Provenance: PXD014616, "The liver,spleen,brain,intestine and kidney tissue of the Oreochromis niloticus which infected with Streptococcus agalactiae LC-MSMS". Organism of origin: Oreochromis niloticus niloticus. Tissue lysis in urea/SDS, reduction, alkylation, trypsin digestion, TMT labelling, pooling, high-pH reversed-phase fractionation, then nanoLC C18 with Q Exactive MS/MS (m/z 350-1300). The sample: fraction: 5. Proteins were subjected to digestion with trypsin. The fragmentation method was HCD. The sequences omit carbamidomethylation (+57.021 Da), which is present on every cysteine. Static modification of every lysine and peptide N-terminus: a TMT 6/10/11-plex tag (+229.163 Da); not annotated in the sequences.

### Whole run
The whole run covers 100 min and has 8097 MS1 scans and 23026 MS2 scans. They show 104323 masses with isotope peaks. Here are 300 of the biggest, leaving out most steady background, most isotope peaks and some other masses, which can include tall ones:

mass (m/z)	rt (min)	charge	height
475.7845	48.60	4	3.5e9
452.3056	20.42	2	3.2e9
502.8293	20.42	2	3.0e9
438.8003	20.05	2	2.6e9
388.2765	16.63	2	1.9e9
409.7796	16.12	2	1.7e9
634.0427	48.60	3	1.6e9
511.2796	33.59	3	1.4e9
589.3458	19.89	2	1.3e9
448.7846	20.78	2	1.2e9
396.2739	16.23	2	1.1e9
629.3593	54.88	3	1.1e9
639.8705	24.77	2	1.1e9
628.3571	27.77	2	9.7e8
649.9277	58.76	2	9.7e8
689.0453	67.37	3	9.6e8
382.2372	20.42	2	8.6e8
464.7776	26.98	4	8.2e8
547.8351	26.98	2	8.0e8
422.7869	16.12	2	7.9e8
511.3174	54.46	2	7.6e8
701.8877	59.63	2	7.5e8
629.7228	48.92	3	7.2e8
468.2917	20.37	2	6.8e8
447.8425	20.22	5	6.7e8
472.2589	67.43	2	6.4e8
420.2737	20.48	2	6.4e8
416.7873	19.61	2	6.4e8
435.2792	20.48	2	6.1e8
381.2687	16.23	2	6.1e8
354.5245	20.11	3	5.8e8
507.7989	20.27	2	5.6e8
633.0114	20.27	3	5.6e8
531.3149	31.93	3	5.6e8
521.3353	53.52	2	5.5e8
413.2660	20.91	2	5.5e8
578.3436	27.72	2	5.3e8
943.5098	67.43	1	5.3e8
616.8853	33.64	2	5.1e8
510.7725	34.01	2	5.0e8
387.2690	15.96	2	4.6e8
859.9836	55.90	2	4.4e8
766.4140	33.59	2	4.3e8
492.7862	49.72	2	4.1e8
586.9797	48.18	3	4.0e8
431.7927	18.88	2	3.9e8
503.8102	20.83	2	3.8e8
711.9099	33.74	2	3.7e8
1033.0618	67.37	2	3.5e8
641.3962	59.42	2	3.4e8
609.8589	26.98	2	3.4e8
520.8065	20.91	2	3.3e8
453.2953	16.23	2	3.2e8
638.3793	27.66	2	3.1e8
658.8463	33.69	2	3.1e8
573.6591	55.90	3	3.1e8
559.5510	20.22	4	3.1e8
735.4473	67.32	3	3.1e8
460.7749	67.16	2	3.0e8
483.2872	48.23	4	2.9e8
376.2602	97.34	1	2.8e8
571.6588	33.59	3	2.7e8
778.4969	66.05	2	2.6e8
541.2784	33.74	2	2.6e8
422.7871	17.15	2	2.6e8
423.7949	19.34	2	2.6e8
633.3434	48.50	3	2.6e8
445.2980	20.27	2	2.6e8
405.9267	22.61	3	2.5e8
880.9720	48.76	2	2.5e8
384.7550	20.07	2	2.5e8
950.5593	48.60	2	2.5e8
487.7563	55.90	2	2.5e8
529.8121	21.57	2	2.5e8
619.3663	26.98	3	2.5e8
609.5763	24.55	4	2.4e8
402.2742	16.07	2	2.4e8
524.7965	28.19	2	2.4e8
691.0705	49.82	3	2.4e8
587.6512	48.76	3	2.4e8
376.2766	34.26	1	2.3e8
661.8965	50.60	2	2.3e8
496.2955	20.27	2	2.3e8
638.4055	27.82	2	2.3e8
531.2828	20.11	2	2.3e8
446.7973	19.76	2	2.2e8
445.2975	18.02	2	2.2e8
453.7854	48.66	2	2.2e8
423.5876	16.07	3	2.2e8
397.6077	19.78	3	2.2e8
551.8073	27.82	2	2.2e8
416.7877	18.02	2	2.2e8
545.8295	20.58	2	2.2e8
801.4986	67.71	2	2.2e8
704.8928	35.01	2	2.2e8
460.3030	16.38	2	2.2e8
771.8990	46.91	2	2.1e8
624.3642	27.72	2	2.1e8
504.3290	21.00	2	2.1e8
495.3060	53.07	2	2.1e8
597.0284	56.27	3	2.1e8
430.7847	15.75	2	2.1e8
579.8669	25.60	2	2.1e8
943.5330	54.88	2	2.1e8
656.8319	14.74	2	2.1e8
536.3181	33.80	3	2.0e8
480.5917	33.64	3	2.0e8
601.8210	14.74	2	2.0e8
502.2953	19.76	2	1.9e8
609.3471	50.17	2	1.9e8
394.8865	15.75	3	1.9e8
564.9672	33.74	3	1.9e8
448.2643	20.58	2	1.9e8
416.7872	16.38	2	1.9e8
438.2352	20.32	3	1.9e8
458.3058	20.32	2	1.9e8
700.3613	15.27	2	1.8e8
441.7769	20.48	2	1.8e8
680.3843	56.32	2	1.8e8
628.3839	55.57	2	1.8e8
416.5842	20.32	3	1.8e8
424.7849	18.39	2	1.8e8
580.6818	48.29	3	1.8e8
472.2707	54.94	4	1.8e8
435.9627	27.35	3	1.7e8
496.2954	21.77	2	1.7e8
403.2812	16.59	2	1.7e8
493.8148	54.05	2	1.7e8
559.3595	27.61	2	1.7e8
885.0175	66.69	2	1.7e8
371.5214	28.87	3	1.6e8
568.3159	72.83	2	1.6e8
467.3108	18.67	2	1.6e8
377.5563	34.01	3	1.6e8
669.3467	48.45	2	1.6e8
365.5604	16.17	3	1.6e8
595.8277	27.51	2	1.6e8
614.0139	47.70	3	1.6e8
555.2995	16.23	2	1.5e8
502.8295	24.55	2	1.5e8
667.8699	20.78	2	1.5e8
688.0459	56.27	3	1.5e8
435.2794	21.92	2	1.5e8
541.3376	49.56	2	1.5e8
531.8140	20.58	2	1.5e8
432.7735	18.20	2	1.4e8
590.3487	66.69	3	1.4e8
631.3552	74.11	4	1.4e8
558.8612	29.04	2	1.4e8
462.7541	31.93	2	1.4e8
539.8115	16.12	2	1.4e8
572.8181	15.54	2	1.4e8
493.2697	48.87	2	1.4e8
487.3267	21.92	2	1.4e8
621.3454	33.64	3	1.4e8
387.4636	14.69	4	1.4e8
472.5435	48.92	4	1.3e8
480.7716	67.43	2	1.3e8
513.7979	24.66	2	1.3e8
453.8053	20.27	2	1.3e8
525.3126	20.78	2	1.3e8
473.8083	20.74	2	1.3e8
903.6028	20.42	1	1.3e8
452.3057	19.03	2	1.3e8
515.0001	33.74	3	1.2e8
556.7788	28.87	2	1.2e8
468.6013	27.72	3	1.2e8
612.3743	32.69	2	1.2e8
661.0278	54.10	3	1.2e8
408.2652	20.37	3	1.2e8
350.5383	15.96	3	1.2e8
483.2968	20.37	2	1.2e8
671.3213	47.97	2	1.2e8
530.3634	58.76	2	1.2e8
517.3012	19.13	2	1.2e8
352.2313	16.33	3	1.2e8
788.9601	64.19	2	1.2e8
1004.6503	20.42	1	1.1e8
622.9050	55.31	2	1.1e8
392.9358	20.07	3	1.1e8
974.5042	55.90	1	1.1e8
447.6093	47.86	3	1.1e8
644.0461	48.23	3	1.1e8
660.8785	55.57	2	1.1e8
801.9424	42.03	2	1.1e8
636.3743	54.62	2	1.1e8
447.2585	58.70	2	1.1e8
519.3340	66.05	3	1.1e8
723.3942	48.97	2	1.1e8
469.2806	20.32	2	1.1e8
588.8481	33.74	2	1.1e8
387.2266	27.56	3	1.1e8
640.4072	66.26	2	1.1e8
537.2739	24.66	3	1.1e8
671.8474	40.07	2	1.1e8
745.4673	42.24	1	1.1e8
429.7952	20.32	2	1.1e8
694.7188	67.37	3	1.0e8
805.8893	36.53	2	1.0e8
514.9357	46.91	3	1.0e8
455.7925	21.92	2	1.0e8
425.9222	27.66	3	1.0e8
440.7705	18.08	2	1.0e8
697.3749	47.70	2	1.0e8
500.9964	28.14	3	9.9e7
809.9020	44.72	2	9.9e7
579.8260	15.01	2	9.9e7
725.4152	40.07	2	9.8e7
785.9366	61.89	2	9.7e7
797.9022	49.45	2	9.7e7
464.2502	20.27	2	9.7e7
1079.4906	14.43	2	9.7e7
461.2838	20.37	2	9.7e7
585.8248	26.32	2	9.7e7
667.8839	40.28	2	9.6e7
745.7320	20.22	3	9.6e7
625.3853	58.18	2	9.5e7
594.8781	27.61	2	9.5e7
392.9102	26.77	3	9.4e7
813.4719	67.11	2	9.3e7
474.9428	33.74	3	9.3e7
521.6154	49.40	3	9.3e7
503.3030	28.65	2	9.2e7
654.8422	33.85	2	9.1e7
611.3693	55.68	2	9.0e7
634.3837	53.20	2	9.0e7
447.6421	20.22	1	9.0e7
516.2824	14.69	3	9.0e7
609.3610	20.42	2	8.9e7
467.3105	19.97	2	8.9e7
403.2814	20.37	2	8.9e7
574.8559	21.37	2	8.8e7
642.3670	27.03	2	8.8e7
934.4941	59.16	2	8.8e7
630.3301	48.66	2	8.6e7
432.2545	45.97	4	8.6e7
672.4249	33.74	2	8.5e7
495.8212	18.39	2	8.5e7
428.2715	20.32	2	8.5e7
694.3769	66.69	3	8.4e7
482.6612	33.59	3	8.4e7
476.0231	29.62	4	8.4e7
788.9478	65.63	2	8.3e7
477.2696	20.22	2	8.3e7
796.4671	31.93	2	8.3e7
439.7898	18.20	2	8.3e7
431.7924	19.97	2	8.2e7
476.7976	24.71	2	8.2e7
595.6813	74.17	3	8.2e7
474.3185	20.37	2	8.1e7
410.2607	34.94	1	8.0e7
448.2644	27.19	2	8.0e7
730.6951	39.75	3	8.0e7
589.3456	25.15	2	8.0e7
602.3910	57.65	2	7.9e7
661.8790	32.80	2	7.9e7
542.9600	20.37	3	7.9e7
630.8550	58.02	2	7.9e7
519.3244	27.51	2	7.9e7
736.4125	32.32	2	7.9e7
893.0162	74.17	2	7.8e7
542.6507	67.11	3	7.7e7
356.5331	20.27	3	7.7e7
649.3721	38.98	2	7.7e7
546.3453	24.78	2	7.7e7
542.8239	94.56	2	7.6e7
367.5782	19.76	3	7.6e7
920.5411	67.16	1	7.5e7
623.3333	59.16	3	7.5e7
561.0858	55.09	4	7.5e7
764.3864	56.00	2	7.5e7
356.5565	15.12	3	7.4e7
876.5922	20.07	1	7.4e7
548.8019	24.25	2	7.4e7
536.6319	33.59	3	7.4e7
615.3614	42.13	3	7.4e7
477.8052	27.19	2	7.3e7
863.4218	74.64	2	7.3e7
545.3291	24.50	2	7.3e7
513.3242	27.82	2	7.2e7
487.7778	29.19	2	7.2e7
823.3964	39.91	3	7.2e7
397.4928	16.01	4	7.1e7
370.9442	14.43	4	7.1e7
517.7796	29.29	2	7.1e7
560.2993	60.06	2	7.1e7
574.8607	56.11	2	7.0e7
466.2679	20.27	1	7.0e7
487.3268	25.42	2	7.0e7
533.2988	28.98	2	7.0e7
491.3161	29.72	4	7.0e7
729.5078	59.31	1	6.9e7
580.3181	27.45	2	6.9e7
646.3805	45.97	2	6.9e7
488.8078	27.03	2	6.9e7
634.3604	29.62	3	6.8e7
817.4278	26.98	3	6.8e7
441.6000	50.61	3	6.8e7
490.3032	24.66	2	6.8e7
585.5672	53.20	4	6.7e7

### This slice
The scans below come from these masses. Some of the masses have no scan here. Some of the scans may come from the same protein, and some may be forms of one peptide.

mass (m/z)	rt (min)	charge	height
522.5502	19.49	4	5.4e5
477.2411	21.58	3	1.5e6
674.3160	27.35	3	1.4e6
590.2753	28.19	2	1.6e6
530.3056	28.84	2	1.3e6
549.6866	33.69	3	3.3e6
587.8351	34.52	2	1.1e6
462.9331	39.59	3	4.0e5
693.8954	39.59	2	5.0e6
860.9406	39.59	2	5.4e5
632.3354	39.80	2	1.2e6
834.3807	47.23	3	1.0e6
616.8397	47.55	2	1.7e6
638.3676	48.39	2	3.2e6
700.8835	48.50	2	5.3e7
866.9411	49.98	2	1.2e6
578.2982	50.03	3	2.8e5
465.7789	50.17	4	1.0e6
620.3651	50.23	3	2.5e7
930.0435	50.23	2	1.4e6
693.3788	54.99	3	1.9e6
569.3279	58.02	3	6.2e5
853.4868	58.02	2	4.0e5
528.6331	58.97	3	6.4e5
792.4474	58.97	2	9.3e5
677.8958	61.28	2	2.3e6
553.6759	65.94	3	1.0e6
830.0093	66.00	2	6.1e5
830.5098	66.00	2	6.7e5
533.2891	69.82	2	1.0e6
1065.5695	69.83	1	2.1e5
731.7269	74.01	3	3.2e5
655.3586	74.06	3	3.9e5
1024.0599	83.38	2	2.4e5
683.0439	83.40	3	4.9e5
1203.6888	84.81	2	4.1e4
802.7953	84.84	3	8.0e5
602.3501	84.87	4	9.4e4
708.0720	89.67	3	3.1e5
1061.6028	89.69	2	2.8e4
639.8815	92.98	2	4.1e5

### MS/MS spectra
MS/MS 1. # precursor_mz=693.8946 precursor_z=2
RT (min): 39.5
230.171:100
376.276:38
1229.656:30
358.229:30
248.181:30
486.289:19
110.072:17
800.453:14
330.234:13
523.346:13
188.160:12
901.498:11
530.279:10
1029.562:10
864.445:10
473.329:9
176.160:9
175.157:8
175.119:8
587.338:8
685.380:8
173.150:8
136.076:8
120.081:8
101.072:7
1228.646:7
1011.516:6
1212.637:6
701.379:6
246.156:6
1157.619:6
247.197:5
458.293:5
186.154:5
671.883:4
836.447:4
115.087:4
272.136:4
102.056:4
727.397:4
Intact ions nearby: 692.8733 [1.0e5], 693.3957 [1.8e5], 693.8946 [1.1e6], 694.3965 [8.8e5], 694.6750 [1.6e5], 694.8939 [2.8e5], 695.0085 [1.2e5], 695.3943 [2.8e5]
Explained peaks: 230.171: whole tag | 376.276: y1 | 358.229: b1 | 486.289: b2 | 800.453: y5 | 330.234: a1 | 523.346: y2 | 901.498: y6 | 1029.562: y7 | 864.445: b6 | 587.338: b3 | 685.380: parent-17^2+ | 136.076: immonium Y | 120.081: immonium F | 101.072: immonium Q | 1011.516: b7 | 701.379: b5 | 458.293: a2 | 836.447: a6
Best match: QQTGGYFK [almost certain, 99%]
Protein: Mannose receptor, C type 1b (LOC100709747, A0A669ECC2)

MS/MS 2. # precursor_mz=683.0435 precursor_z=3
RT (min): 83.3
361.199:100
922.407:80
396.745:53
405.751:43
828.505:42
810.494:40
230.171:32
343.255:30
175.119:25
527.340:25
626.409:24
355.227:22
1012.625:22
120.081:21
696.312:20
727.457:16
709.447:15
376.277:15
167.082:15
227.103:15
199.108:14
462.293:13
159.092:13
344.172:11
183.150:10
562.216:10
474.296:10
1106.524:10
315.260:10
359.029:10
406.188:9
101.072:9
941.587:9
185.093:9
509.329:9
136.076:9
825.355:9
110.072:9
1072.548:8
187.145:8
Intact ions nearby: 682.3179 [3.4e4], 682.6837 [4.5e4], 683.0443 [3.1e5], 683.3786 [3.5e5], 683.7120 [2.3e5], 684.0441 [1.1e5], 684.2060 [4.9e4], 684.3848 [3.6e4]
Explained peaks: 361.199: y2 | 922.407: y7 | 828.505: b6 | 810.494: b6-18 | 230.171: whole tag | 343.255: b1 | 175.119: y1 | 527.340: b3 | 626.409: b4 | 1012.625: b8 | 696.312: y5 | 727.457: b5 | 709.447: b5-18 | 167.082: PS-18 internal | 227.103: PE internal | 199.108: PE-28 internal | 159.092: immonium W | 344.172: y2-17 | 562.216: PEGYD internal | 1106.524: y9 | 315.260: a1 | 941.587: b7 | 185.093: PS internal | 509.329: b3-18 | 136.076: immonium Y | 825.355: y6
Best match: LPSVTTIAIPEGYDWR [almost certain, 99%]
Protein: Alanine--glyoxylate aminotransferase (AGXT, I3JU54)

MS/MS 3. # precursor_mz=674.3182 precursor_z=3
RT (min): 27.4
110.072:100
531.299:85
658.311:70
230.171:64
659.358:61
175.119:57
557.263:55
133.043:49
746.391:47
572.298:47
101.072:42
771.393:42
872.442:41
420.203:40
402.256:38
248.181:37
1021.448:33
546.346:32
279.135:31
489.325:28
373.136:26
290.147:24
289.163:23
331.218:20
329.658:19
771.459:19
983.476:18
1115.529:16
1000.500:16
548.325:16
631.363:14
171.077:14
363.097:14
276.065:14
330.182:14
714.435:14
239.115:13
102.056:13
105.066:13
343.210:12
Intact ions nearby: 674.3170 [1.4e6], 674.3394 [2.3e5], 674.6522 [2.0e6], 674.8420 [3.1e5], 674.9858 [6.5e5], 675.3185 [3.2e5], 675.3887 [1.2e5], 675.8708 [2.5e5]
Explained peaks: 110.072: immonium H | 531.299: b3 | 658.311: y5 | 230.171: whole tag | 659.358: b4 | 175.119: y1 | 557.263: y4 | 133.043: immonium C(cam) | 746.391: b5 | 101.072: immonium Q | 771.393: y6 | 872.442: y7 | 420.203: y3 | 402.256: b2 | 1021.448: b7 | 279.135: y4^2+ | 289.163: y2 | 331.218: b1 | 329.658: y5^2+ | 983.476: y8-17 | 1115.529: y9 | 1000.500: y8 | 631.363: a4 | 363.097: SCD internal | 276.065: CD internal | 239.115: TH internal | 102.056: immonium E
Best match: TAEQSCDQTLTHMNR [almost certain, 99%]
Protein: E3 ubiquitin-protein ligase UHRF (UHRF1, A0A669DVB7)

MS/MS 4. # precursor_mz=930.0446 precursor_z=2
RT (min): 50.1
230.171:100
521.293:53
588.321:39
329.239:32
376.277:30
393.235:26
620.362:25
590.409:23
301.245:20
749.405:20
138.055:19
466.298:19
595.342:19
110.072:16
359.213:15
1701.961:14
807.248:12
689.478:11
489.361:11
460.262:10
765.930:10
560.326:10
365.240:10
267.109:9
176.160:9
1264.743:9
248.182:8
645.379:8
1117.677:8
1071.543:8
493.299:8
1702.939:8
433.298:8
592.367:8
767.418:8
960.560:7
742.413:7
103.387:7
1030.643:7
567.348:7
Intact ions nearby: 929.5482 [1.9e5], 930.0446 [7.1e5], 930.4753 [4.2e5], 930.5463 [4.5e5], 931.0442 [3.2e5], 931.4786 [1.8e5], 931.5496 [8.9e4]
Explained peaks: 230.171: whole tag | 329.239: b1 | 376.277: y1 | 590.409: y3 | 301.245: a1 | 466.298: b2 | 595.342: b3 | 110.072: immonium H | 689.478: y4 | 489.361: y2 | 765.930: y12^2+ | 1264.743: y10 | 1117.677: y9 | 1071.543: b8 | 742.413: b4 | 1030.643: y8 | 567.348: a3
Best match: VHEFSGANVVTLK [almost certain, 99%]
Protein: Thioredoxin (LOC100690837, I3K546)

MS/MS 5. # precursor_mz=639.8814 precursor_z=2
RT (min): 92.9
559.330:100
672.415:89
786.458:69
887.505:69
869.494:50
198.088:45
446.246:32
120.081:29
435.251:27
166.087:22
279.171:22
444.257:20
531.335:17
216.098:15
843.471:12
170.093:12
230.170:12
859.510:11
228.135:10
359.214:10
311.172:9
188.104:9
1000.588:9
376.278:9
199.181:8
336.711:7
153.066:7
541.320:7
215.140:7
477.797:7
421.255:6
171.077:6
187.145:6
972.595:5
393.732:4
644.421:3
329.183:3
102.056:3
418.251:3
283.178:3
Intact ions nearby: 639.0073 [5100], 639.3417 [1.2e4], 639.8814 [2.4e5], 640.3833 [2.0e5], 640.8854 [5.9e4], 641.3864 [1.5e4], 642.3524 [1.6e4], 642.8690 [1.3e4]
Explained peaks: 559.330: b3 | 672.415: b4 | 786.458: b5 | 887.505: b6 | 869.494: b6-18 | 198.088: NT-18 internal | 446.246: b2 | 120.081: immonium F | 166.087: y1 | 279.171: y2 | 531.335: a3 | 216.098: NT internal | 230.170: whole tag | 859.510: a6 | 228.135: IN internal | 359.214: b1 | 311.172: INT-18 internal | 188.104: NT-28 internal | 1000.588: b7 | 541.320: b3-18 | 215.140: TL internal | 187.145: TL-28 internal | 972.595: a7 | 644.421: a4 | 329.183: INT internal | 102.056: immonium E | 418.251: a2
Best match: ESIINTLLF [almost certain, 99%]
Protein: Antithrombin-III (SERPINC1, I3JLQ7)

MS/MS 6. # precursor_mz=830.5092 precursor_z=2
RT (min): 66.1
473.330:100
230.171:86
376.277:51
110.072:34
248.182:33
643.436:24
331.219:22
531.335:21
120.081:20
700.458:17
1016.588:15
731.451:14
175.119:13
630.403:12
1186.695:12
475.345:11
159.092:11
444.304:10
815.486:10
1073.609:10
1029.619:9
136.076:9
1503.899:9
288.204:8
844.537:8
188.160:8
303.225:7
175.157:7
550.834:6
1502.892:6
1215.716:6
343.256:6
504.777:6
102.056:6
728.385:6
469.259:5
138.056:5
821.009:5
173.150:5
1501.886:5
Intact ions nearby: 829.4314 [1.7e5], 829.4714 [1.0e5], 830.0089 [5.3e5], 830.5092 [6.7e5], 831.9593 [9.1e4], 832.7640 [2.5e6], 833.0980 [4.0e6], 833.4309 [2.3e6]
Explained peaks: 473.330: y2 | 230.171: whole tag | 376.277: y1 | 643.436: y4 | 331.219: b1 | 531.335: b3 | 1016.588: b8 | 731.451: b5 | 630.403: b4 | 1186.695: b10 | 444.304: b2 | 815.486: y6 | 1073.609: b9 | 1029.619: y8 | 844.537: b6 | 303.225: a1 | 1215.716: y10 | 821.009: parent-18^2+
Best match: TLSVTIGDGLPK selected as M+1 [almost certain, 99%]
Protein: Osteoclast-stimulating factor 1 (MYO1F, I3JUV4)

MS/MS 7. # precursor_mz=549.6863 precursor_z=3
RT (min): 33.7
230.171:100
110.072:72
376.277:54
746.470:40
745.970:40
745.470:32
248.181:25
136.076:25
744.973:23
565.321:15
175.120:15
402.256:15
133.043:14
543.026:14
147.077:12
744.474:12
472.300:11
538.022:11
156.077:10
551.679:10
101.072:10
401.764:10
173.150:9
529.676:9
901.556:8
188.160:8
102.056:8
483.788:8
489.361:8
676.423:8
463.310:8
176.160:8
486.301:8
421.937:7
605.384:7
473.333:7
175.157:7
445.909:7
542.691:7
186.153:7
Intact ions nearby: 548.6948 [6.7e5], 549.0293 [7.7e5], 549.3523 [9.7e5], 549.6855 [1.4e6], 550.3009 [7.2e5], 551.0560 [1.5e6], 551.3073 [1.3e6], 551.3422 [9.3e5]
Explained peaks: 230.171: whole tag | 376.277: y1 | 746.470: y4 | 101.072: immonium Q | 401.764: b3^2+ | 102.056: immonium E | 489.361: y2
Best match: KTNVQELK [more likely than not, 65%]; other [less likely, 35%]
Protein: UTP6 small subunit processome component (UTP6, I3KNU6), if the peptide is right

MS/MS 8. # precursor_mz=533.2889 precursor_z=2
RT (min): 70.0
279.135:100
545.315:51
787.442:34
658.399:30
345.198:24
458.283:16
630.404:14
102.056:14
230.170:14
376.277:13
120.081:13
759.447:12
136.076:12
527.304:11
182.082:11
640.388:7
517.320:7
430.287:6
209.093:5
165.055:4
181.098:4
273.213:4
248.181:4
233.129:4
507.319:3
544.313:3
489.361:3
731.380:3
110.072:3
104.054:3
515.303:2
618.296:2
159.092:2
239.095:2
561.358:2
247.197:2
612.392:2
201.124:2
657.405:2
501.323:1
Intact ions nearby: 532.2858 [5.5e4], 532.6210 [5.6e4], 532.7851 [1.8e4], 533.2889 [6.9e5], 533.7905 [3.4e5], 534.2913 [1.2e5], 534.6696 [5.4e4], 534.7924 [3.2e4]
Explained peaks: 279.135: y2 | 545.315: b3 | 787.442: b5 | 658.399: b4 | 345.198: b1 | 458.283: b2 | 630.404: a4 | 102.056: immonium E | 230.170: whole tag | 759.447: a5 | 136.076: immonium Y | 527.304: b3-18 | 182.082: y1 | 640.388: b4-18 | 517.320: a3 | 430.287: a2 | 201.124: LS internal
Best match: DLSLEPY [almost certain, 99%]
Protein: Antithrombin-III (SERPINC1, I3JLQ7)

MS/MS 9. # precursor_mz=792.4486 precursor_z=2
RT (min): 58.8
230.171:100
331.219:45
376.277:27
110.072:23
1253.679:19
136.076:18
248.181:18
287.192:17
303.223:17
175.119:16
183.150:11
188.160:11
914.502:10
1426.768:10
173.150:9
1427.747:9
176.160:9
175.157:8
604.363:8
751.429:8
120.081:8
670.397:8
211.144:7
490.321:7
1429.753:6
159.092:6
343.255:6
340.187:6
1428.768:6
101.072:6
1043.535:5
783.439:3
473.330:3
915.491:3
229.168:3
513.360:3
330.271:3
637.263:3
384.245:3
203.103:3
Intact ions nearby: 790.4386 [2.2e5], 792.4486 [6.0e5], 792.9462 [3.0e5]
Explained peaks: 230.171: whole tag | 331.219: b1 | 376.277: y1 | 1253.679: y8 | 136.076: immonium Y | 303.223: a1 | 914.502: y5 | 604.363: y3 | 751.429: y4 | 120.081: immonium F | 670.397: b4 | 490.321: y2 | 340.187: PIE internal | 1043.535: y6 | 783.439: parent-18^2+ | 513.360: a3
Best match: TPIEYFNNK [almost certain, 99%]
Protein: Osteoclast-stimulating factor 1 (MYO1F, I3JUV4)

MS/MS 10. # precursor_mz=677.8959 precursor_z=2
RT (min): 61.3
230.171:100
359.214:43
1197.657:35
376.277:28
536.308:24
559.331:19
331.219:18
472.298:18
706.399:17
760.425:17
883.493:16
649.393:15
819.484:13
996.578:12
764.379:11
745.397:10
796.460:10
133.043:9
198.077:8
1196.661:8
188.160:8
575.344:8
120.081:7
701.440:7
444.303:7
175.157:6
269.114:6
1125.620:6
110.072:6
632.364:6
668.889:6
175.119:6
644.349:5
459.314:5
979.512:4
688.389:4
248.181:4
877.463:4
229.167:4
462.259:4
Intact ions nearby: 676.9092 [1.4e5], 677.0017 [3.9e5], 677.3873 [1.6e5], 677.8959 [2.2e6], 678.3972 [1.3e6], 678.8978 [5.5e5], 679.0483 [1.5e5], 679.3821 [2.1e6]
Explained peaks: 230.171: whole tag | 359.214: b1 | 376.277: y1 | 536.308: y2 | 559.331: b3 | 331.219: a1 | 472.298: b2 | 706.399: b4 | 883.493: y5 | 649.393: y3 | 819.484: b5 | 996.578: y6 | 796.460: y4 | 133.043: immonium C(cam) | 120.081: immonium F | 444.303: a2 | 632.364: y3-17 | 668.889: parent-18^2+ | 979.512: b6 | 688.389: b4-18
Best match: ELSFICK [almost certain, 99%]
Protein: Mannose receptor, C type 1b (LOC100709747, A0A669ECC2)

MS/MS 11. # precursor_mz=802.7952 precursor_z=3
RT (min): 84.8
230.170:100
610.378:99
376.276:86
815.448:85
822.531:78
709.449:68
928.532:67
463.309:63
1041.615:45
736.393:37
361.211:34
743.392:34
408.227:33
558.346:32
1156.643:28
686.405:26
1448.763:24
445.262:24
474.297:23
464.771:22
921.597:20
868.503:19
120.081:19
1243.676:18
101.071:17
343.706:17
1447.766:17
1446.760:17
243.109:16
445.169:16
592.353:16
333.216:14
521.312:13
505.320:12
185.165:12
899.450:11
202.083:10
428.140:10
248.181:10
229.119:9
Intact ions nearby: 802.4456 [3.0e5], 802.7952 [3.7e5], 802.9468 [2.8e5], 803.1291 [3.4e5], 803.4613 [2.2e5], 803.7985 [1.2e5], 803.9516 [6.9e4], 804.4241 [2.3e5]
Explained peaks: 230.170: whole tag | 610.378: y3 | 376.276: y1 | 815.448: b5 | 822.531: y5 | 709.449: y4 | 928.532: b6 | 463.309: y2 | 1041.615: b7 | 558.346: b3 | 1156.643: b8 | 686.405: b4 | 445.262: b2 | 921.597: y6 | 120.081: immonium F | 1243.676: b9 | 101.071: immonium Q | 243.109: NQ internal | 445.169: DSNQ internal | 202.083: SN internal | 229.119: ID internal
Best match: SQIQELIDSNQVIVFSK [almost certain, 99%]
Protein: thioredoxin-disulfide reductase (NADPH) (TXNRD3, A0A669D6R6)
Likely co-fragmented peptide: MLFDYLSEK, 2+, precursor 802.45. Ions: 474.297: b2 | 505.320: y2 | 592.353: y3 | 736.393: b4 | 868.503: y5 | 899.450: b5

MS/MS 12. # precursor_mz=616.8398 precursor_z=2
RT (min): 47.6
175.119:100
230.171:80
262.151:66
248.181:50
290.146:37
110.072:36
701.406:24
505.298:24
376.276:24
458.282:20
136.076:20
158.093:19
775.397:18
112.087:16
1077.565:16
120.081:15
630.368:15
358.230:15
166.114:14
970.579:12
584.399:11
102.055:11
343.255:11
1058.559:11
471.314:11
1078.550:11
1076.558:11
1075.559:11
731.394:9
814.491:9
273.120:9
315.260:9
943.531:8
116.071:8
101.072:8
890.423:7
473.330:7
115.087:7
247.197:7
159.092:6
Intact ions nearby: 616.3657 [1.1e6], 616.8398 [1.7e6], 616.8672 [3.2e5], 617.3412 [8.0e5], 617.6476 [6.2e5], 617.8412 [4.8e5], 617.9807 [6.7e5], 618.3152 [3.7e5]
Explained peaks: 175.119: y1 | 230.171: whole tag | 290.146: y2 | 701.406: b5 | 458.282: b2 | 158.093: y1-17 | 775.397: y7 | 112.087: immonium R-17 | 630.368: b4 | 102.055: immonium E | 343.255: b1 | 1058.559: b8 | 814.491: b6 | 273.120: y2-17 | 315.260: a1 | 943.531: b7 | 890.423: y8
Best match: LDTAALEDR [almost certain, 99%]
Protein: Double PHD fingers 2 (DPF2, A0A669CF99)

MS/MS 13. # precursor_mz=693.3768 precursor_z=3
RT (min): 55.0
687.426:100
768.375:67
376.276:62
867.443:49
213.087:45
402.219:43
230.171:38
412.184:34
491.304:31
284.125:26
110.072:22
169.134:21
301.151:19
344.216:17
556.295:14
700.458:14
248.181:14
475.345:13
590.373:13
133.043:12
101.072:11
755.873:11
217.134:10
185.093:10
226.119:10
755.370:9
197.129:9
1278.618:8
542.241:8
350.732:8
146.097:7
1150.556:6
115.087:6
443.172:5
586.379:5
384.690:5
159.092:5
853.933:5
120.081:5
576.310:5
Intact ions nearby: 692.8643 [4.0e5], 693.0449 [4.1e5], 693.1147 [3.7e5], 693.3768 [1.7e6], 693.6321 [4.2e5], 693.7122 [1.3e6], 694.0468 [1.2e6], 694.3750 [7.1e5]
Explained peaks: 687.426: y4 | 768.375: b6 | 376.276: y1 | 867.443: b7 | 213.087: DP internal | 402.219: b2 | 230.171: whole tag | 412.184: PDAQ internal | 491.304: y2 | 284.125: PDA internal | 169.134: VP-28 internal | 344.216: y4^2+ | 556.295: b4 | 590.373: y3 | 101.072: immonium Q | 185.093: DP-28 internal | 197.129: VP internal | 1278.618: b11 | 1150.556: b10
Best match: GDPGPDVPDAQIPVDK [almost certain, 99%]
Protein: NAD-dependent protein deacylase sirtuin-5, mitochondrial (SIRT5, I3JTD4)

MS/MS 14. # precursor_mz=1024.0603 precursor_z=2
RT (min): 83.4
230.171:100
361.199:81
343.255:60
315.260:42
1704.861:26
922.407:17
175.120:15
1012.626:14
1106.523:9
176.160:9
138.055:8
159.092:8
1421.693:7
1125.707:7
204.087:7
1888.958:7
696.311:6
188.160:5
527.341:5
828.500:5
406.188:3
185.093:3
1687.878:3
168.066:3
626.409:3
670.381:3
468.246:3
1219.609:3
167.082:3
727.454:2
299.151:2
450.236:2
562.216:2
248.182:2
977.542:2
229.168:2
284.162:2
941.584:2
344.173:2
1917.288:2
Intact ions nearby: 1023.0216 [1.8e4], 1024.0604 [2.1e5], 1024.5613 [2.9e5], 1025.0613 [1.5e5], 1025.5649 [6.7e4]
Same neutral mass as scan 2, in a different charge state and at about the same time. The peaks in common include that scan's b6, b7, b8, y1, y2, y5, y7 and y9.
Explained peaks: 230.171: whole tag | 361.199: y2 | 343.255: b1 | 315.260: a1 | 1704.861: y15 | 922.407: y7 | 175.120: y1 | 1012.626: b8 | 1106.523: y9 | 159.092: immonium W | 1421.693: y12 | 1125.707: b9 | 696.311: y5 | 527.341: b3 | 828.500: b6 | 185.093: PS internal | 626.409: b4 | 1219.609: y10 | 167.082: PS-18 internal | 727.454: b5 | 562.216: PEGYD internal | 284.162: PSV internal | 941.584: b7 | 344.173: y2-17
Best match: LPSVTTIAIPEGYDWR [almost certain, 99%]
Protein: Alanine--glyoxylate aminotransferase (AGXT, I3JU54)

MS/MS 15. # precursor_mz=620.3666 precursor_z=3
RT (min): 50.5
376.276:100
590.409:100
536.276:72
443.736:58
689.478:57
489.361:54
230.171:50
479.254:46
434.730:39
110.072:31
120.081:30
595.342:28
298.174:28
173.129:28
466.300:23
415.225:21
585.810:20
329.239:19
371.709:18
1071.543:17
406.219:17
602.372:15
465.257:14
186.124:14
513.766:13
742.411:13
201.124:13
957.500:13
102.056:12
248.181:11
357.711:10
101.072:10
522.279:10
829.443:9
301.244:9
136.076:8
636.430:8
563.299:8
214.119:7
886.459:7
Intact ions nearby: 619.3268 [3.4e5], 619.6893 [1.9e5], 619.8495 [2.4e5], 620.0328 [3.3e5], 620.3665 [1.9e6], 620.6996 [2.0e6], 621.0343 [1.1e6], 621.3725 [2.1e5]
Same neutral mass as scan 4, at another charge and at about the same time. The peaks in common include scan 4's b2, b3, b4, b8, y1, y2, y3 and y4.
Explained peaks: 376.276: y1 | 590.409: y3 | 536.276: b8^2+ | 443.736: b6^2+ | 689.478: y4 | 489.361: y2 | 230.171: whole tag | 479.254: b7^2+ | 434.730: b6-18^2+ | 110.072: immonium H | 120.081: immonium F | 595.342: b3 | 298.174: b3^2+ | 173.129: VT-28 internal | 466.300: b2 | 415.225: b5^2+ | 585.810: b9^2+ | 329.239: b1 | 371.709: b4^2+ | 1071.543: b8 | 406.219: b5-18^2+ | 186.124: NV-28 internal | 742.411: b4 | 201.124: VT internal | 957.500: b7 | 102.056: immonium E | 829.443: b5 | 301.244: a1 | 214.119: NV internal | 886.459: b6
Best match: VHEFSGANVVTLK [almost certain, 99%]
Protein: Thioredoxin (LOC100690837, I3K546)

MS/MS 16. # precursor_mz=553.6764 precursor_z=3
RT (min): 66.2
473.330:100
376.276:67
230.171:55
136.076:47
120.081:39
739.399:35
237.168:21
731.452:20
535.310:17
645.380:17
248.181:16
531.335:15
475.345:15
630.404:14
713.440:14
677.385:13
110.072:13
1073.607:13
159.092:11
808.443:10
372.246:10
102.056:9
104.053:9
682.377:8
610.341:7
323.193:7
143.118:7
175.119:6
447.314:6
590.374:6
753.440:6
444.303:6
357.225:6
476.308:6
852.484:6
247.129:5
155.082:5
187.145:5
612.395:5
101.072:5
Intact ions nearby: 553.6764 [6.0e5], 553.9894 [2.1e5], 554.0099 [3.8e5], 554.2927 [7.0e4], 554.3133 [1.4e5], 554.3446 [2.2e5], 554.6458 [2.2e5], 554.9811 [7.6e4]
Explained peaks: 473.330: y2 | 376.276: y1 | 230.171: whole tag | 237.168: y2^2+ | 731.452: b5 | 531.335: b3 | 630.404: b4 | 713.440: b5-18 | 1073.607: b9 | 444.303: b2 | 612.395: b4-18
Best match: TLSVTIGDGLPK [almost certain, 99%]
Protein: Osteoclast-stimulating factor 1 (MYO1F, I3JUV4)

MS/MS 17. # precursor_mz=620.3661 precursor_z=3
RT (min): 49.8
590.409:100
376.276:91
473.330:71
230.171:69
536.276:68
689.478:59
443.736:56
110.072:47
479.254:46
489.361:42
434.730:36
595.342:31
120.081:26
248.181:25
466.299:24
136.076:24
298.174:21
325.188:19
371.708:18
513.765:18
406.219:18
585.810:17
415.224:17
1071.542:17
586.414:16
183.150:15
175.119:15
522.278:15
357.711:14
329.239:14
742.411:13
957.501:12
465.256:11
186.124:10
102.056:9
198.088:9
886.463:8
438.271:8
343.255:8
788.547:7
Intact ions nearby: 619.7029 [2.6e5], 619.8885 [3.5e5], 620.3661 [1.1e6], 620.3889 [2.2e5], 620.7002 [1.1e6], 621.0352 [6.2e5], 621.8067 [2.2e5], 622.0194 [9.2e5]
Same precursor as scan 15. The peaks in common include that scan's b7^2+, b8, b8^2+, b9^2+, y1, y2, y3 and y4.
Explained peaks: 590.409: y3 | 376.276: y1 | 230.171: whole tag | 536.276: b8^2+ | 689.478: y4 | 443.736: b6^2+ | 110.072: immonium H | 479.254: b7^2+ | 489.361: y2 | 434.730: b6-18^2+ | 595.342: b3 | 120.081: immonium F | 466.299: b2 | 298.174: b3^2+ | 371.708: b4^2+ | 406.219: b5-18^2+ | 585.810: b9^2+ | 415.224: b5^2+ | 1071.542: b8 | 329.239: b1 | 742.411: b4 | 957.501: b7 | 102.056: immonium E | 886.463: b6 | 788.547: y5
Best match: VHEFSGANVVTLK [almost certain, 99%]
Protein: Thioredoxin (LOC100690837, I3K546)

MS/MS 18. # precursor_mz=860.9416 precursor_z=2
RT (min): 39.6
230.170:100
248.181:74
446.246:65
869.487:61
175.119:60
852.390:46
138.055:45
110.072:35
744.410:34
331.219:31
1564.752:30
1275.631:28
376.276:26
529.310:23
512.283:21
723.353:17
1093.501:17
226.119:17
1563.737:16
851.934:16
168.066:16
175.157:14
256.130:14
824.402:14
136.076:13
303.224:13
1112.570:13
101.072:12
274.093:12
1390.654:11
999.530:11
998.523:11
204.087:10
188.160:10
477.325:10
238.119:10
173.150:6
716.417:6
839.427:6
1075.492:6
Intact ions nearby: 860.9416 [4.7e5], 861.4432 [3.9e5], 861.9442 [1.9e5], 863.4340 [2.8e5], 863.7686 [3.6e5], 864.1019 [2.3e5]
Explained peaks: 230.170: whole tag | 446.246: b2 | 869.487: y9 | 175.119: y1 | 852.390: b5 | 331.219: b1 | 1275.631: y12 | 529.310: y5 | 512.283: y5-17 | 723.353: b4 | 1093.501: b8 | 851.934: parent-18^2+ | 256.130: PSA internal | 824.402: a5 | 136.076: immonium Y | 303.224: a1 | 1112.570: y11 | 1390.654: y13 | 999.530: y10 iso1 | 998.523: y10 | 238.119: PSA-18 internal | 1075.492: b8-18
Best match: TDYNEPGSVPSAVR [almost certain, 99%]
Protein: Spen family transcriptional repressor (SPEN, A0A669C6U9)

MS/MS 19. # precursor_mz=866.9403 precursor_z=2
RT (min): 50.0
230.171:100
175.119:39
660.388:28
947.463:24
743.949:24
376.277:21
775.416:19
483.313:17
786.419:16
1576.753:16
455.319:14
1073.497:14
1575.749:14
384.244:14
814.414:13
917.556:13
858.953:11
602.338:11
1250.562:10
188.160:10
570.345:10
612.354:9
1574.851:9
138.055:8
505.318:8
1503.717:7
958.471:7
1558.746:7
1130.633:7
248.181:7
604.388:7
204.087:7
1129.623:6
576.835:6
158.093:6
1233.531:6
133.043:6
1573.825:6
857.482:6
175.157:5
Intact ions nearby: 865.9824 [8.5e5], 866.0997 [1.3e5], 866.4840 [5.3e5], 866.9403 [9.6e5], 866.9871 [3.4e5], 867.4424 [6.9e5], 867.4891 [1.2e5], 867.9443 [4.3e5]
Explained peaks: 230.171: whole tag | 175.119: y1 | 660.388: y5 | 947.463: y8 | 775.416: y6 | 483.313: b3 | 786.419: b6 | 455.319: a3 | 1073.497: b9 | 384.244: b2 | 1250.562: y11 | 570.345: b4 | 958.471: b8 | 1558.746: b13 | 158.093: y1-17 | 1233.531: b10 | 133.043: immonium C(cam)
Best match: PGVSTDGDDCVLIR [almost certain, 99%]
Protein: Mannose receptor, C type 1b (LOC100709747, A0A669ECC2)

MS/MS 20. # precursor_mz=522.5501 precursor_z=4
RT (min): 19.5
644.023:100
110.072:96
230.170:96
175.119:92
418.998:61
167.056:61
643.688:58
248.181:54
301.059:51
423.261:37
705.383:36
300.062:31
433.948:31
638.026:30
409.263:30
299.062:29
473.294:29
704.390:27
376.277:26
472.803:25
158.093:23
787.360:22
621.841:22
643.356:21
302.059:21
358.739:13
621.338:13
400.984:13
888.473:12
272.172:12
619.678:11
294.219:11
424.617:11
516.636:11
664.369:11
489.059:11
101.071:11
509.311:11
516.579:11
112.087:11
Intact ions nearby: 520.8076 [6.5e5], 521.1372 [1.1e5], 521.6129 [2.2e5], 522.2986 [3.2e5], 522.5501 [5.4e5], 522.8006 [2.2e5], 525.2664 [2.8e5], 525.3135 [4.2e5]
Explained peaks: 230.170: whole tag | 175.119: y1 | 423.261: b3^2+ | 433.948: b5^3+ | 638.026: b10^3+ | 158.093: y1-17 | 787.360: y6 | 621.841: y8^2+ iso1 | 358.739: b2^2+ | 621.338: y8^2+ | 294.219: b1^2+ | 101.071: immonium Q | 509.311: b7^3+ | 112.087: immonium R-17
Best match: KEEPKPEEQER selected as M+1 [almost certain, 99%]
Protein: Spen family transcriptional repressor (SPEN, A0A669C6U9)

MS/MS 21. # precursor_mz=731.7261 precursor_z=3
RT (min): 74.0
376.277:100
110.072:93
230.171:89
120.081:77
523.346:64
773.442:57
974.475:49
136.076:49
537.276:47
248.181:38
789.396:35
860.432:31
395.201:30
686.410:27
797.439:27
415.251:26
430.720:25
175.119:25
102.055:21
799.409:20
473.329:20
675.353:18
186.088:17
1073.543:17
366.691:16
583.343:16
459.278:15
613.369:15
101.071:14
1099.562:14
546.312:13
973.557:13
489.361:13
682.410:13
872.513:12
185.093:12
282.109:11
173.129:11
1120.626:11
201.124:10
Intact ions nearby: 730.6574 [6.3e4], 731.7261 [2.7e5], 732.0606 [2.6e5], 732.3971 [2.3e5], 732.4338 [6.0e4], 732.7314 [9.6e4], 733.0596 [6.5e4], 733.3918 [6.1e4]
Explained peaks: 376.277: y1 | 230.171: whole tag | 120.081: immonium F | 523.346: y2 | 773.442: y4 | 974.475: b9 | 136.076: immonium Y | 789.396: b7 | 860.432: b8 | 686.410: y3 | 102.055: immonium E | 675.353: b5 | 186.088: AN internal | 1073.543: b10 | 459.278: b3 | 546.312: b4 | 973.557: y6 | 872.513: y5 | 173.129: TV-28 internal | 1120.626: y7 | 201.124: TV internal
Best match: SAASEGGANVFTVSYFK [almost certain, 99%]
Protein: Aspartate--tRNA ligase, cytoplasmic (DARS1, A0A669DWQ4)

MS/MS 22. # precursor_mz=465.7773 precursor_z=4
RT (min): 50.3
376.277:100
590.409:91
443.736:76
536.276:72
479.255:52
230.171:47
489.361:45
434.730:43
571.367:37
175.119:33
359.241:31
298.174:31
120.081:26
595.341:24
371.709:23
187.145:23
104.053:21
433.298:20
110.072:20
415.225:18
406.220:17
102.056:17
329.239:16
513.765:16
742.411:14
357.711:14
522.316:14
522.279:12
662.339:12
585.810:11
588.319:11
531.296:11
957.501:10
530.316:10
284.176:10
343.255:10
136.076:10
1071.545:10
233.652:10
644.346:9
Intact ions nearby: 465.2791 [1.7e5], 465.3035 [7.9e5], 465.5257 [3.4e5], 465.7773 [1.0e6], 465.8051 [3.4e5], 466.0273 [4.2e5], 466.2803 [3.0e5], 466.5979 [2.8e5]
Explained peaks: 376.277: y1 | 590.409: y3 | 443.736: b6^2+ | 536.276: b8^2+ | 479.255: b7^2+ | 230.171: whole tag | 489.361: y2 | 434.730: b6-18^2+ | 298.174: b3^2+ | 120.081: immonium F | 595.341: b3 | 371.709: b4^2+ | 110.072: immonium H | 415.225: b5^2+ | 406.220: b5-18^2+ | 102.056: immonium E | 329.239: b1 | 742.411: b4 | 585.810: b9^2+ | 957.501: b7 | 1071.545: b8 | 233.652: b2^2+
Best match: VHEFSGANVVTLK selected as M+1 [almost certain, 99%]
Protein: Thioredoxin (LOC100690837, I3K546)

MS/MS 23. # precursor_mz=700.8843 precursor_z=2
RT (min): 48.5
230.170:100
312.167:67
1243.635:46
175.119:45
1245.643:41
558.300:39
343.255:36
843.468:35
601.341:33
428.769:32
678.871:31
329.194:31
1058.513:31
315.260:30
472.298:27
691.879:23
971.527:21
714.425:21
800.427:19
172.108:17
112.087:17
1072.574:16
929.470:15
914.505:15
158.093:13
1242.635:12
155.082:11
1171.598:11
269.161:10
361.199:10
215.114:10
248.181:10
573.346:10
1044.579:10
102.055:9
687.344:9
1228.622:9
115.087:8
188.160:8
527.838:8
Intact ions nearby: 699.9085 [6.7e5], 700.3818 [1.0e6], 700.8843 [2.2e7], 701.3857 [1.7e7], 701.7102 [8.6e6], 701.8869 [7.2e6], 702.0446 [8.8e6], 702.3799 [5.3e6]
Explained peaks: 230.170: whole tag | 312.167: y3-17 | 175.119: y1 | 558.300: y6 | 343.255: b1 | 843.468: b5 | 601.341: b3 | 329.194: y3 | 1058.513: y10 | 315.260: a1 | 472.298: b2 | 691.879: parent-18^2+ | 971.527: b7 | 714.425: b4 | 800.427: y8 | 112.087: immonium R-17 | 1072.574: b8 | 929.470: y9 | 914.505: b6 | 158.093: y1-17 | 155.082: PG internal | 215.114: y2-17 | 573.346: a3 | 1044.579: a8 | 102.055: immonium E | 687.344: y7
Best match: IEELEAGTPGR [almost certain, 99%]
Protein: thioredoxin-disulfide reductase (NADPH) (TXNRD3, A0A669D6R6)

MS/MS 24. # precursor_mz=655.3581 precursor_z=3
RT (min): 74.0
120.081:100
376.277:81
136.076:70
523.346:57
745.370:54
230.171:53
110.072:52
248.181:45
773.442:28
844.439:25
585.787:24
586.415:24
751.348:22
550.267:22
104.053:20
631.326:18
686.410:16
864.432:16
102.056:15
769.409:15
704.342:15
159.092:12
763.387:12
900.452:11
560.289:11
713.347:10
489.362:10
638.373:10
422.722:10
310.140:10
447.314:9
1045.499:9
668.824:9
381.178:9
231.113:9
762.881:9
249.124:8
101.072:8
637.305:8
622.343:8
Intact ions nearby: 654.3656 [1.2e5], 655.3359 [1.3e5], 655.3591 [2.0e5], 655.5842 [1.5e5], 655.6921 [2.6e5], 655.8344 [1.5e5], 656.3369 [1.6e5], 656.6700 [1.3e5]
Against scan 21, the neutral mass is about 229.10 Da lighter. Shared peaks include that scan's y1, y2, y3 and y4. Moved by the same mass: scan 21's b7 to 560.289 (b4 here), b8 to 631.326 (b5 here), b9 to 745.370 (b6 here), b10 to 844.439 (b7 here).
Explained peaks: 120.081: immonium F | 376.277: y1 | 136.076: immonium Y | 523.346: y2 | 745.370: b6 | 230.171: whole tag | 773.442: y4 | 844.439: b7 | 631.326: b5 | 686.410: y3 | 102.056: immonium E | 560.289: b4 | 231.113: FT-18 internal | 249.124: FT internal
Best match: SEGGANVFTVSYFK [almost certain, 99%]
Protein: Aspartate--tRNA ligase, cytoplasmic (DARS1, A0A669DWQ4)

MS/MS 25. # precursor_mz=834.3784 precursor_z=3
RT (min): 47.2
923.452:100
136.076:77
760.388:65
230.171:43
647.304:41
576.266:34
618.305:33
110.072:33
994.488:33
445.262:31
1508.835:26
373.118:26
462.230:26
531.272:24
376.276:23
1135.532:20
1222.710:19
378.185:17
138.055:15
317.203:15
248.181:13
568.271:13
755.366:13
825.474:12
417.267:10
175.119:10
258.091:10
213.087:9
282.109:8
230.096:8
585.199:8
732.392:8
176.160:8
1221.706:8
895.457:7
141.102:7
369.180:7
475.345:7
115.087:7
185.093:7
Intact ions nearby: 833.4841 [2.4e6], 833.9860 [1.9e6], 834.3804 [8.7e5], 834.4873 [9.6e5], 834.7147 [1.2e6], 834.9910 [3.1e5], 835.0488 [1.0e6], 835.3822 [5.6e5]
Explained peaks: 923.452: b6 | 136.076: immonium Y | 760.388: b5 | 230.171: whole tag | 647.304: b4 | 576.266: b3 | 618.305: y5 | 110.072: immonium H | 994.488: b7 | 373.118: PCD internal | 462.230: y8^2+ | 531.272: y4 | 1135.532: y10 | 378.185: y6^2+ | 568.271: y10^2+ | 755.366: y6 | 175.119: y1 | 258.091: PC internal | 213.087: DP internal | 230.096: PC-28 internal | 585.199: PCDPD internal | 732.392: a5 | 895.457: a6 | 369.180: y6-18^2+ | 185.093: SP internal
Best match: ACDALYAPCDPDPAHSPVCR [almost certain, 99%]
Protein: DCC-interacting protein 13-alpha (APPL1, A0A669CNQ1)

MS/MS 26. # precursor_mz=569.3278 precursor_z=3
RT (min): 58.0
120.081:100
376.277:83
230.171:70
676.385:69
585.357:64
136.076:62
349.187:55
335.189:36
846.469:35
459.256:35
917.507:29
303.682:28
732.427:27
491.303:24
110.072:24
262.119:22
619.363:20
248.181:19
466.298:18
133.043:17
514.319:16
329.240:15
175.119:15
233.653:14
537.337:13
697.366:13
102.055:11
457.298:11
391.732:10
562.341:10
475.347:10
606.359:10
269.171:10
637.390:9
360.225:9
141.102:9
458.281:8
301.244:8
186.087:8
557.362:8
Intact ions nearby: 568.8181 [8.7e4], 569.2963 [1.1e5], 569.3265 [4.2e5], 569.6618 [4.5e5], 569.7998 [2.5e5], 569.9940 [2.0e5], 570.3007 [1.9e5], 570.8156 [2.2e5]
Explained peaks: 120.081: immonium F | 376.277: y1 | 230.171: whole tag | 676.385: y5 | 585.357: b4 | 846.469: b6 | 917.507: b7 | 732.427: b5 | 491.303: y2 | 262.119: FN internal | 619.363: y4 | 514.319: b3 | 329.240: b1 | 457.298: b2 | 562.341: y3 | 301.244: a1 | 186.087: QG internal | 557.362: a4
Best match: VQGAFNALGGADK [almost certain, 99%]
Protein: Endoplasmic reticulum-Golgi intermediate compartment protein (ERGIC1, A0A669EVY5)

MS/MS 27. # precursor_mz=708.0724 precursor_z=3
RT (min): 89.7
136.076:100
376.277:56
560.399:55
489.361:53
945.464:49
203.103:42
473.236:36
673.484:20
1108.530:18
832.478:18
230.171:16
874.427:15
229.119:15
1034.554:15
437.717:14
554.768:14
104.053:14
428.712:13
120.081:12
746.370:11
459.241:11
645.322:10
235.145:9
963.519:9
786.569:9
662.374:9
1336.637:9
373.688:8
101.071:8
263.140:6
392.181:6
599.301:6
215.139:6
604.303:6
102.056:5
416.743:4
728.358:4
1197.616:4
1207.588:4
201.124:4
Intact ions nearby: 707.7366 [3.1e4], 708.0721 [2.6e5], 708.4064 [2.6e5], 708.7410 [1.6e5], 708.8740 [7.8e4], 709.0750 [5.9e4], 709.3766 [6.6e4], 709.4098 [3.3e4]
Explained peaks: 136.076: immonium Y | 376.277: y1 | 560.399: y3 | 489.361: y2 | 945.464: b6 | 673.484: y4 | 1108.530: b7 | 230.171: whole tag | 874.427: b5 | 229.119: VE internal | 746.370: b4 | 459.241: b2 | 645.322: b3 | 235.145: YV-28 internal | 786.569: y5 | 1336.637: b9 | 101.071: immonium Q | 263.140: YV internal | 392.181: YVE internal | 102.056: immonium E | 728.358: b4-18 | 1207.588: b8 | 201.124: VE-28 internal
Best match: NDWTQAYVELLAIK [almost certain, 99%]
Protein: Mannose receptor, C type 1b (LOC100709747, A0A669ECC2)

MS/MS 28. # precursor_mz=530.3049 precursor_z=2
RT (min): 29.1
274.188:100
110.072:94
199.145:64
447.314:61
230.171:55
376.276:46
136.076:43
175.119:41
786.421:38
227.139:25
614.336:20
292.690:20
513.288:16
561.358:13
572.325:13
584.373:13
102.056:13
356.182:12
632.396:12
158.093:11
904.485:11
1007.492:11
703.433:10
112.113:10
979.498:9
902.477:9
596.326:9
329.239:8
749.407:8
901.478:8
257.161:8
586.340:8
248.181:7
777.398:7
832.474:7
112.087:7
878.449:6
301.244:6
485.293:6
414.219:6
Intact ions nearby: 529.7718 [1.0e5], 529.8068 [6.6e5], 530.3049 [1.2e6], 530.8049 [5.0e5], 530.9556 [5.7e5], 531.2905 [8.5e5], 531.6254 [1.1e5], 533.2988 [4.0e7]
Explained peaks: 274.188: y2 | 230.171: whole tag | 175.119: y1 | 786.421: b5 | 572.325: b3 | 102.056: immonium E | 158.093: y1-17 | 329.239: b1 | 257.161: y2-17 | 112.087: immonium R-17 | 301.244: a1
Best match: VNEVDVR [highly likely, 90%]
Protein: Disks large homolog 1 (LOC100697840, A0A669CYT6)

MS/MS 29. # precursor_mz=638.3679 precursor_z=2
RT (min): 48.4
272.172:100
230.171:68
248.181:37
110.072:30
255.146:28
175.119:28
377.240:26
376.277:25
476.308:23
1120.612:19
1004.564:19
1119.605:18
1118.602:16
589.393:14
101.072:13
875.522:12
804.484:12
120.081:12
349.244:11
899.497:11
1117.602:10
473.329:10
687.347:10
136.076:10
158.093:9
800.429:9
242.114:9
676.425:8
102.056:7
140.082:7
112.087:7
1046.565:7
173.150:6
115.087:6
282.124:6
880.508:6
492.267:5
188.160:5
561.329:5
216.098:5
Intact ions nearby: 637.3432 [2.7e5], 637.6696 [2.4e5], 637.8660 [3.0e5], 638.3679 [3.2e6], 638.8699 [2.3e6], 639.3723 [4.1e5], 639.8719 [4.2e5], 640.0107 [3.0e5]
Explained peaks: 272.172: y2 | 230.171: whole tag | 255.146: y2-17 | 175.119: y1 | 377.240: b1 | 476.308: b2 | 1004.564: b7 | 589.393: b3 | 101.072: immonium Q | 875.522: b6 | 804.484: b5 | 120.081: immonium F | 349.244: a1 | 899.497: y8 | 687.347: y6 | 158.093: y1-17 | 800.429: y7 | 676.425: b4 | 102.056: immonium E | 112.087: immonium R-17 | 216.098: SQ internal
Best match: FVISQAEPR [almost certain, 99%]
Protein: Aspartate--tRNA ligase, cytoplasmic (DARS1, A0A669DWQ4)

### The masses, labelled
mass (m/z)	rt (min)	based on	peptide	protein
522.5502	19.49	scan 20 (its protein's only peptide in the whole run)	KEEPKPEEQER selected as M+1	SPEN (rests on one peptide)
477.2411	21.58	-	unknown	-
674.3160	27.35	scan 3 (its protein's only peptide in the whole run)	TAEQSCDQTLTHMNR	UHRF1 (rests on one peptide)
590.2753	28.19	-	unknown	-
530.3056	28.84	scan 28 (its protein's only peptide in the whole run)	VNEVDVR	Disks large homolog 1 (A0A669CYT6) (rests on one peptide)
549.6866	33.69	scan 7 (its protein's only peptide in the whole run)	KTNVQELK (uncertain)	UTP6, if the peptide is right (rests on one peptide)
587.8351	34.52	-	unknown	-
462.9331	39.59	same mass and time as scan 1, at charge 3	QQTGGYFK	Mannose receptor, C type 1b (A0A669ECC2)
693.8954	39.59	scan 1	QQTGGYFK	Mannose receptor, C type 1b (A0A669ECC2)
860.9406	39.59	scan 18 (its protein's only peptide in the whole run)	TDYNEPGSVPSAVR	SPEN (rests on one peptide)
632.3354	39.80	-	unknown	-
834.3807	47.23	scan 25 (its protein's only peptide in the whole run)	ACDALYAPCDPDPAHSPVCR	APPL1 (rests on one peptide)
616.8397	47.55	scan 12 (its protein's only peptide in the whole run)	LDTAALEDR	DPF2 (rests on one peptide)
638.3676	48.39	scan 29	FVISQAEPR	DARS1
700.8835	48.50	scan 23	IEELEAGTPGR	TXNRD3
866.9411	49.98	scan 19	PGVSTDGDDCVLIR	Mannose receptor, C type 1b (A0A669ECC2)
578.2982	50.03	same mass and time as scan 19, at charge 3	PGVSTDGDDCVLIR	Mannose receptor, C type 1b (A0A669ECC2)
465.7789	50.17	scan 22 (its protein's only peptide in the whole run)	VHEFSGANVVTLK selected as M+1	Thioredoxin (I3K546) (rests on one peptide)
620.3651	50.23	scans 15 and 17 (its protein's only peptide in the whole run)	VHEFSGANVVTLK	Thioredoxin (I3K546) (rests on one peptide)
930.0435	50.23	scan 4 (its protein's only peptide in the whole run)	VHEFSGANVVTLK	Thioredoxin (I3K546) (rests on one peptide)
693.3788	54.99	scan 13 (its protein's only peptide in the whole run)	GDPGPDVPDAQIPVDK	SIRT5 (rests on one peptide)
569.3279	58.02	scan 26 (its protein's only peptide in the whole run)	VQGAFNALGGADK	ERGIC1 (rests on one peptide)
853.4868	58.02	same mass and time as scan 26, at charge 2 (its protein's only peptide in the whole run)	VQGAFNALGGADK	ERGIC1 (rests on one peptide)
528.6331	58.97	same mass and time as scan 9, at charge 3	TPIEYFNNK	MYO1F
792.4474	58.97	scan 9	TPIEYFNNK	MYO1F
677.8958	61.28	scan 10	ELSFICK	Mannose receptor, C type 1b (A0A669ECC2)
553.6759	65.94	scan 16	TLSVTIGDGLPK	MYO1F
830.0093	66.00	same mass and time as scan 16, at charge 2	TLSVTIGDGLPK	MYO1F
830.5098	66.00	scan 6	TLSVTIGDGLPK selected as M+1	MYO1F
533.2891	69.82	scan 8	DLSLEPY	SERPINC1
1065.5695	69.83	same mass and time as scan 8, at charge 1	DLSLEPY	SERPINC1
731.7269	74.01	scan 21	SAASEGGANVFTVSYFK	DARS1
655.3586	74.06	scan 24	SEGGANVFTVSYFK	DARS1
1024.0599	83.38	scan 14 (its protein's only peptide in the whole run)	LPSVTTIAIPEGYDWR	AGXT (rests on one peptide)
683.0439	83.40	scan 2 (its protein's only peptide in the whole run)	LPSVTTIAIPEGYDWR	AGXT (rests on one peptide)
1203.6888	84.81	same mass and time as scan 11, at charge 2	SQIQELIDSNQVIVFSK	TXNRD3
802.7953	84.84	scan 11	SQIQELIDSNQVIVFSK	TXNRD3
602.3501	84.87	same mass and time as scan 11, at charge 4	SQIQELIDSNQVIVFSK	TXNRD3
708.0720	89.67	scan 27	NDWTQAYVELLAIK	Mannose receptor, C type 1b (A0A669ECC2)
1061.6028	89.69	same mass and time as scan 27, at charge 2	NDWTQAYVELLAIK	Mannose receptor, C type 1b (A0A669ECC2)
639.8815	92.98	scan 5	ESIINTLLF	SERPINC1

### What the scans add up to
- Scans 1, 10, 19 and 27: 4 peptides of Mannose receptor, C type 1b (LOC100709747, A0A669ECC2). These scans cover residues 465-478, 920-926, 1151-1164 and 1176-1183 of its 1468 residues.
- Scans 5 and 8: 2 peptides of Antithrombin-III (SERPINC1, I3JLQ7). These scans cover residues 68-74 and 470-478 of its 488 residues.
- Scans 6, 9 and 16: 2 peptides of Osteoclast-stimulating factor 1 (MYO1F, I3JUV4). These scans cover residues 431-439 and 907-918 of its 1093 residues.
- Scans 11 and 23: 2 peptides of thioredoxin-disulfide reductase (NADPH) (TXNRD3, A0A669D6R6). These scans cover residues 15-31 and 359-369 of its 602 residues.
- Scans 18 and 20: 2 peptides of Spen family transcriptional repressor (SPEN, A0A669C6U9). These scans cover residues 76-89 and 1403-1413 of its 3222 residues.
- Scans 21, 24 and 29: 3 peptides of Aspartate--tRNA ligase, cytoplasmic (DARS1, A0A669DWQ4). These scans cover residues 186-194 and 268-284 of its 544 residues.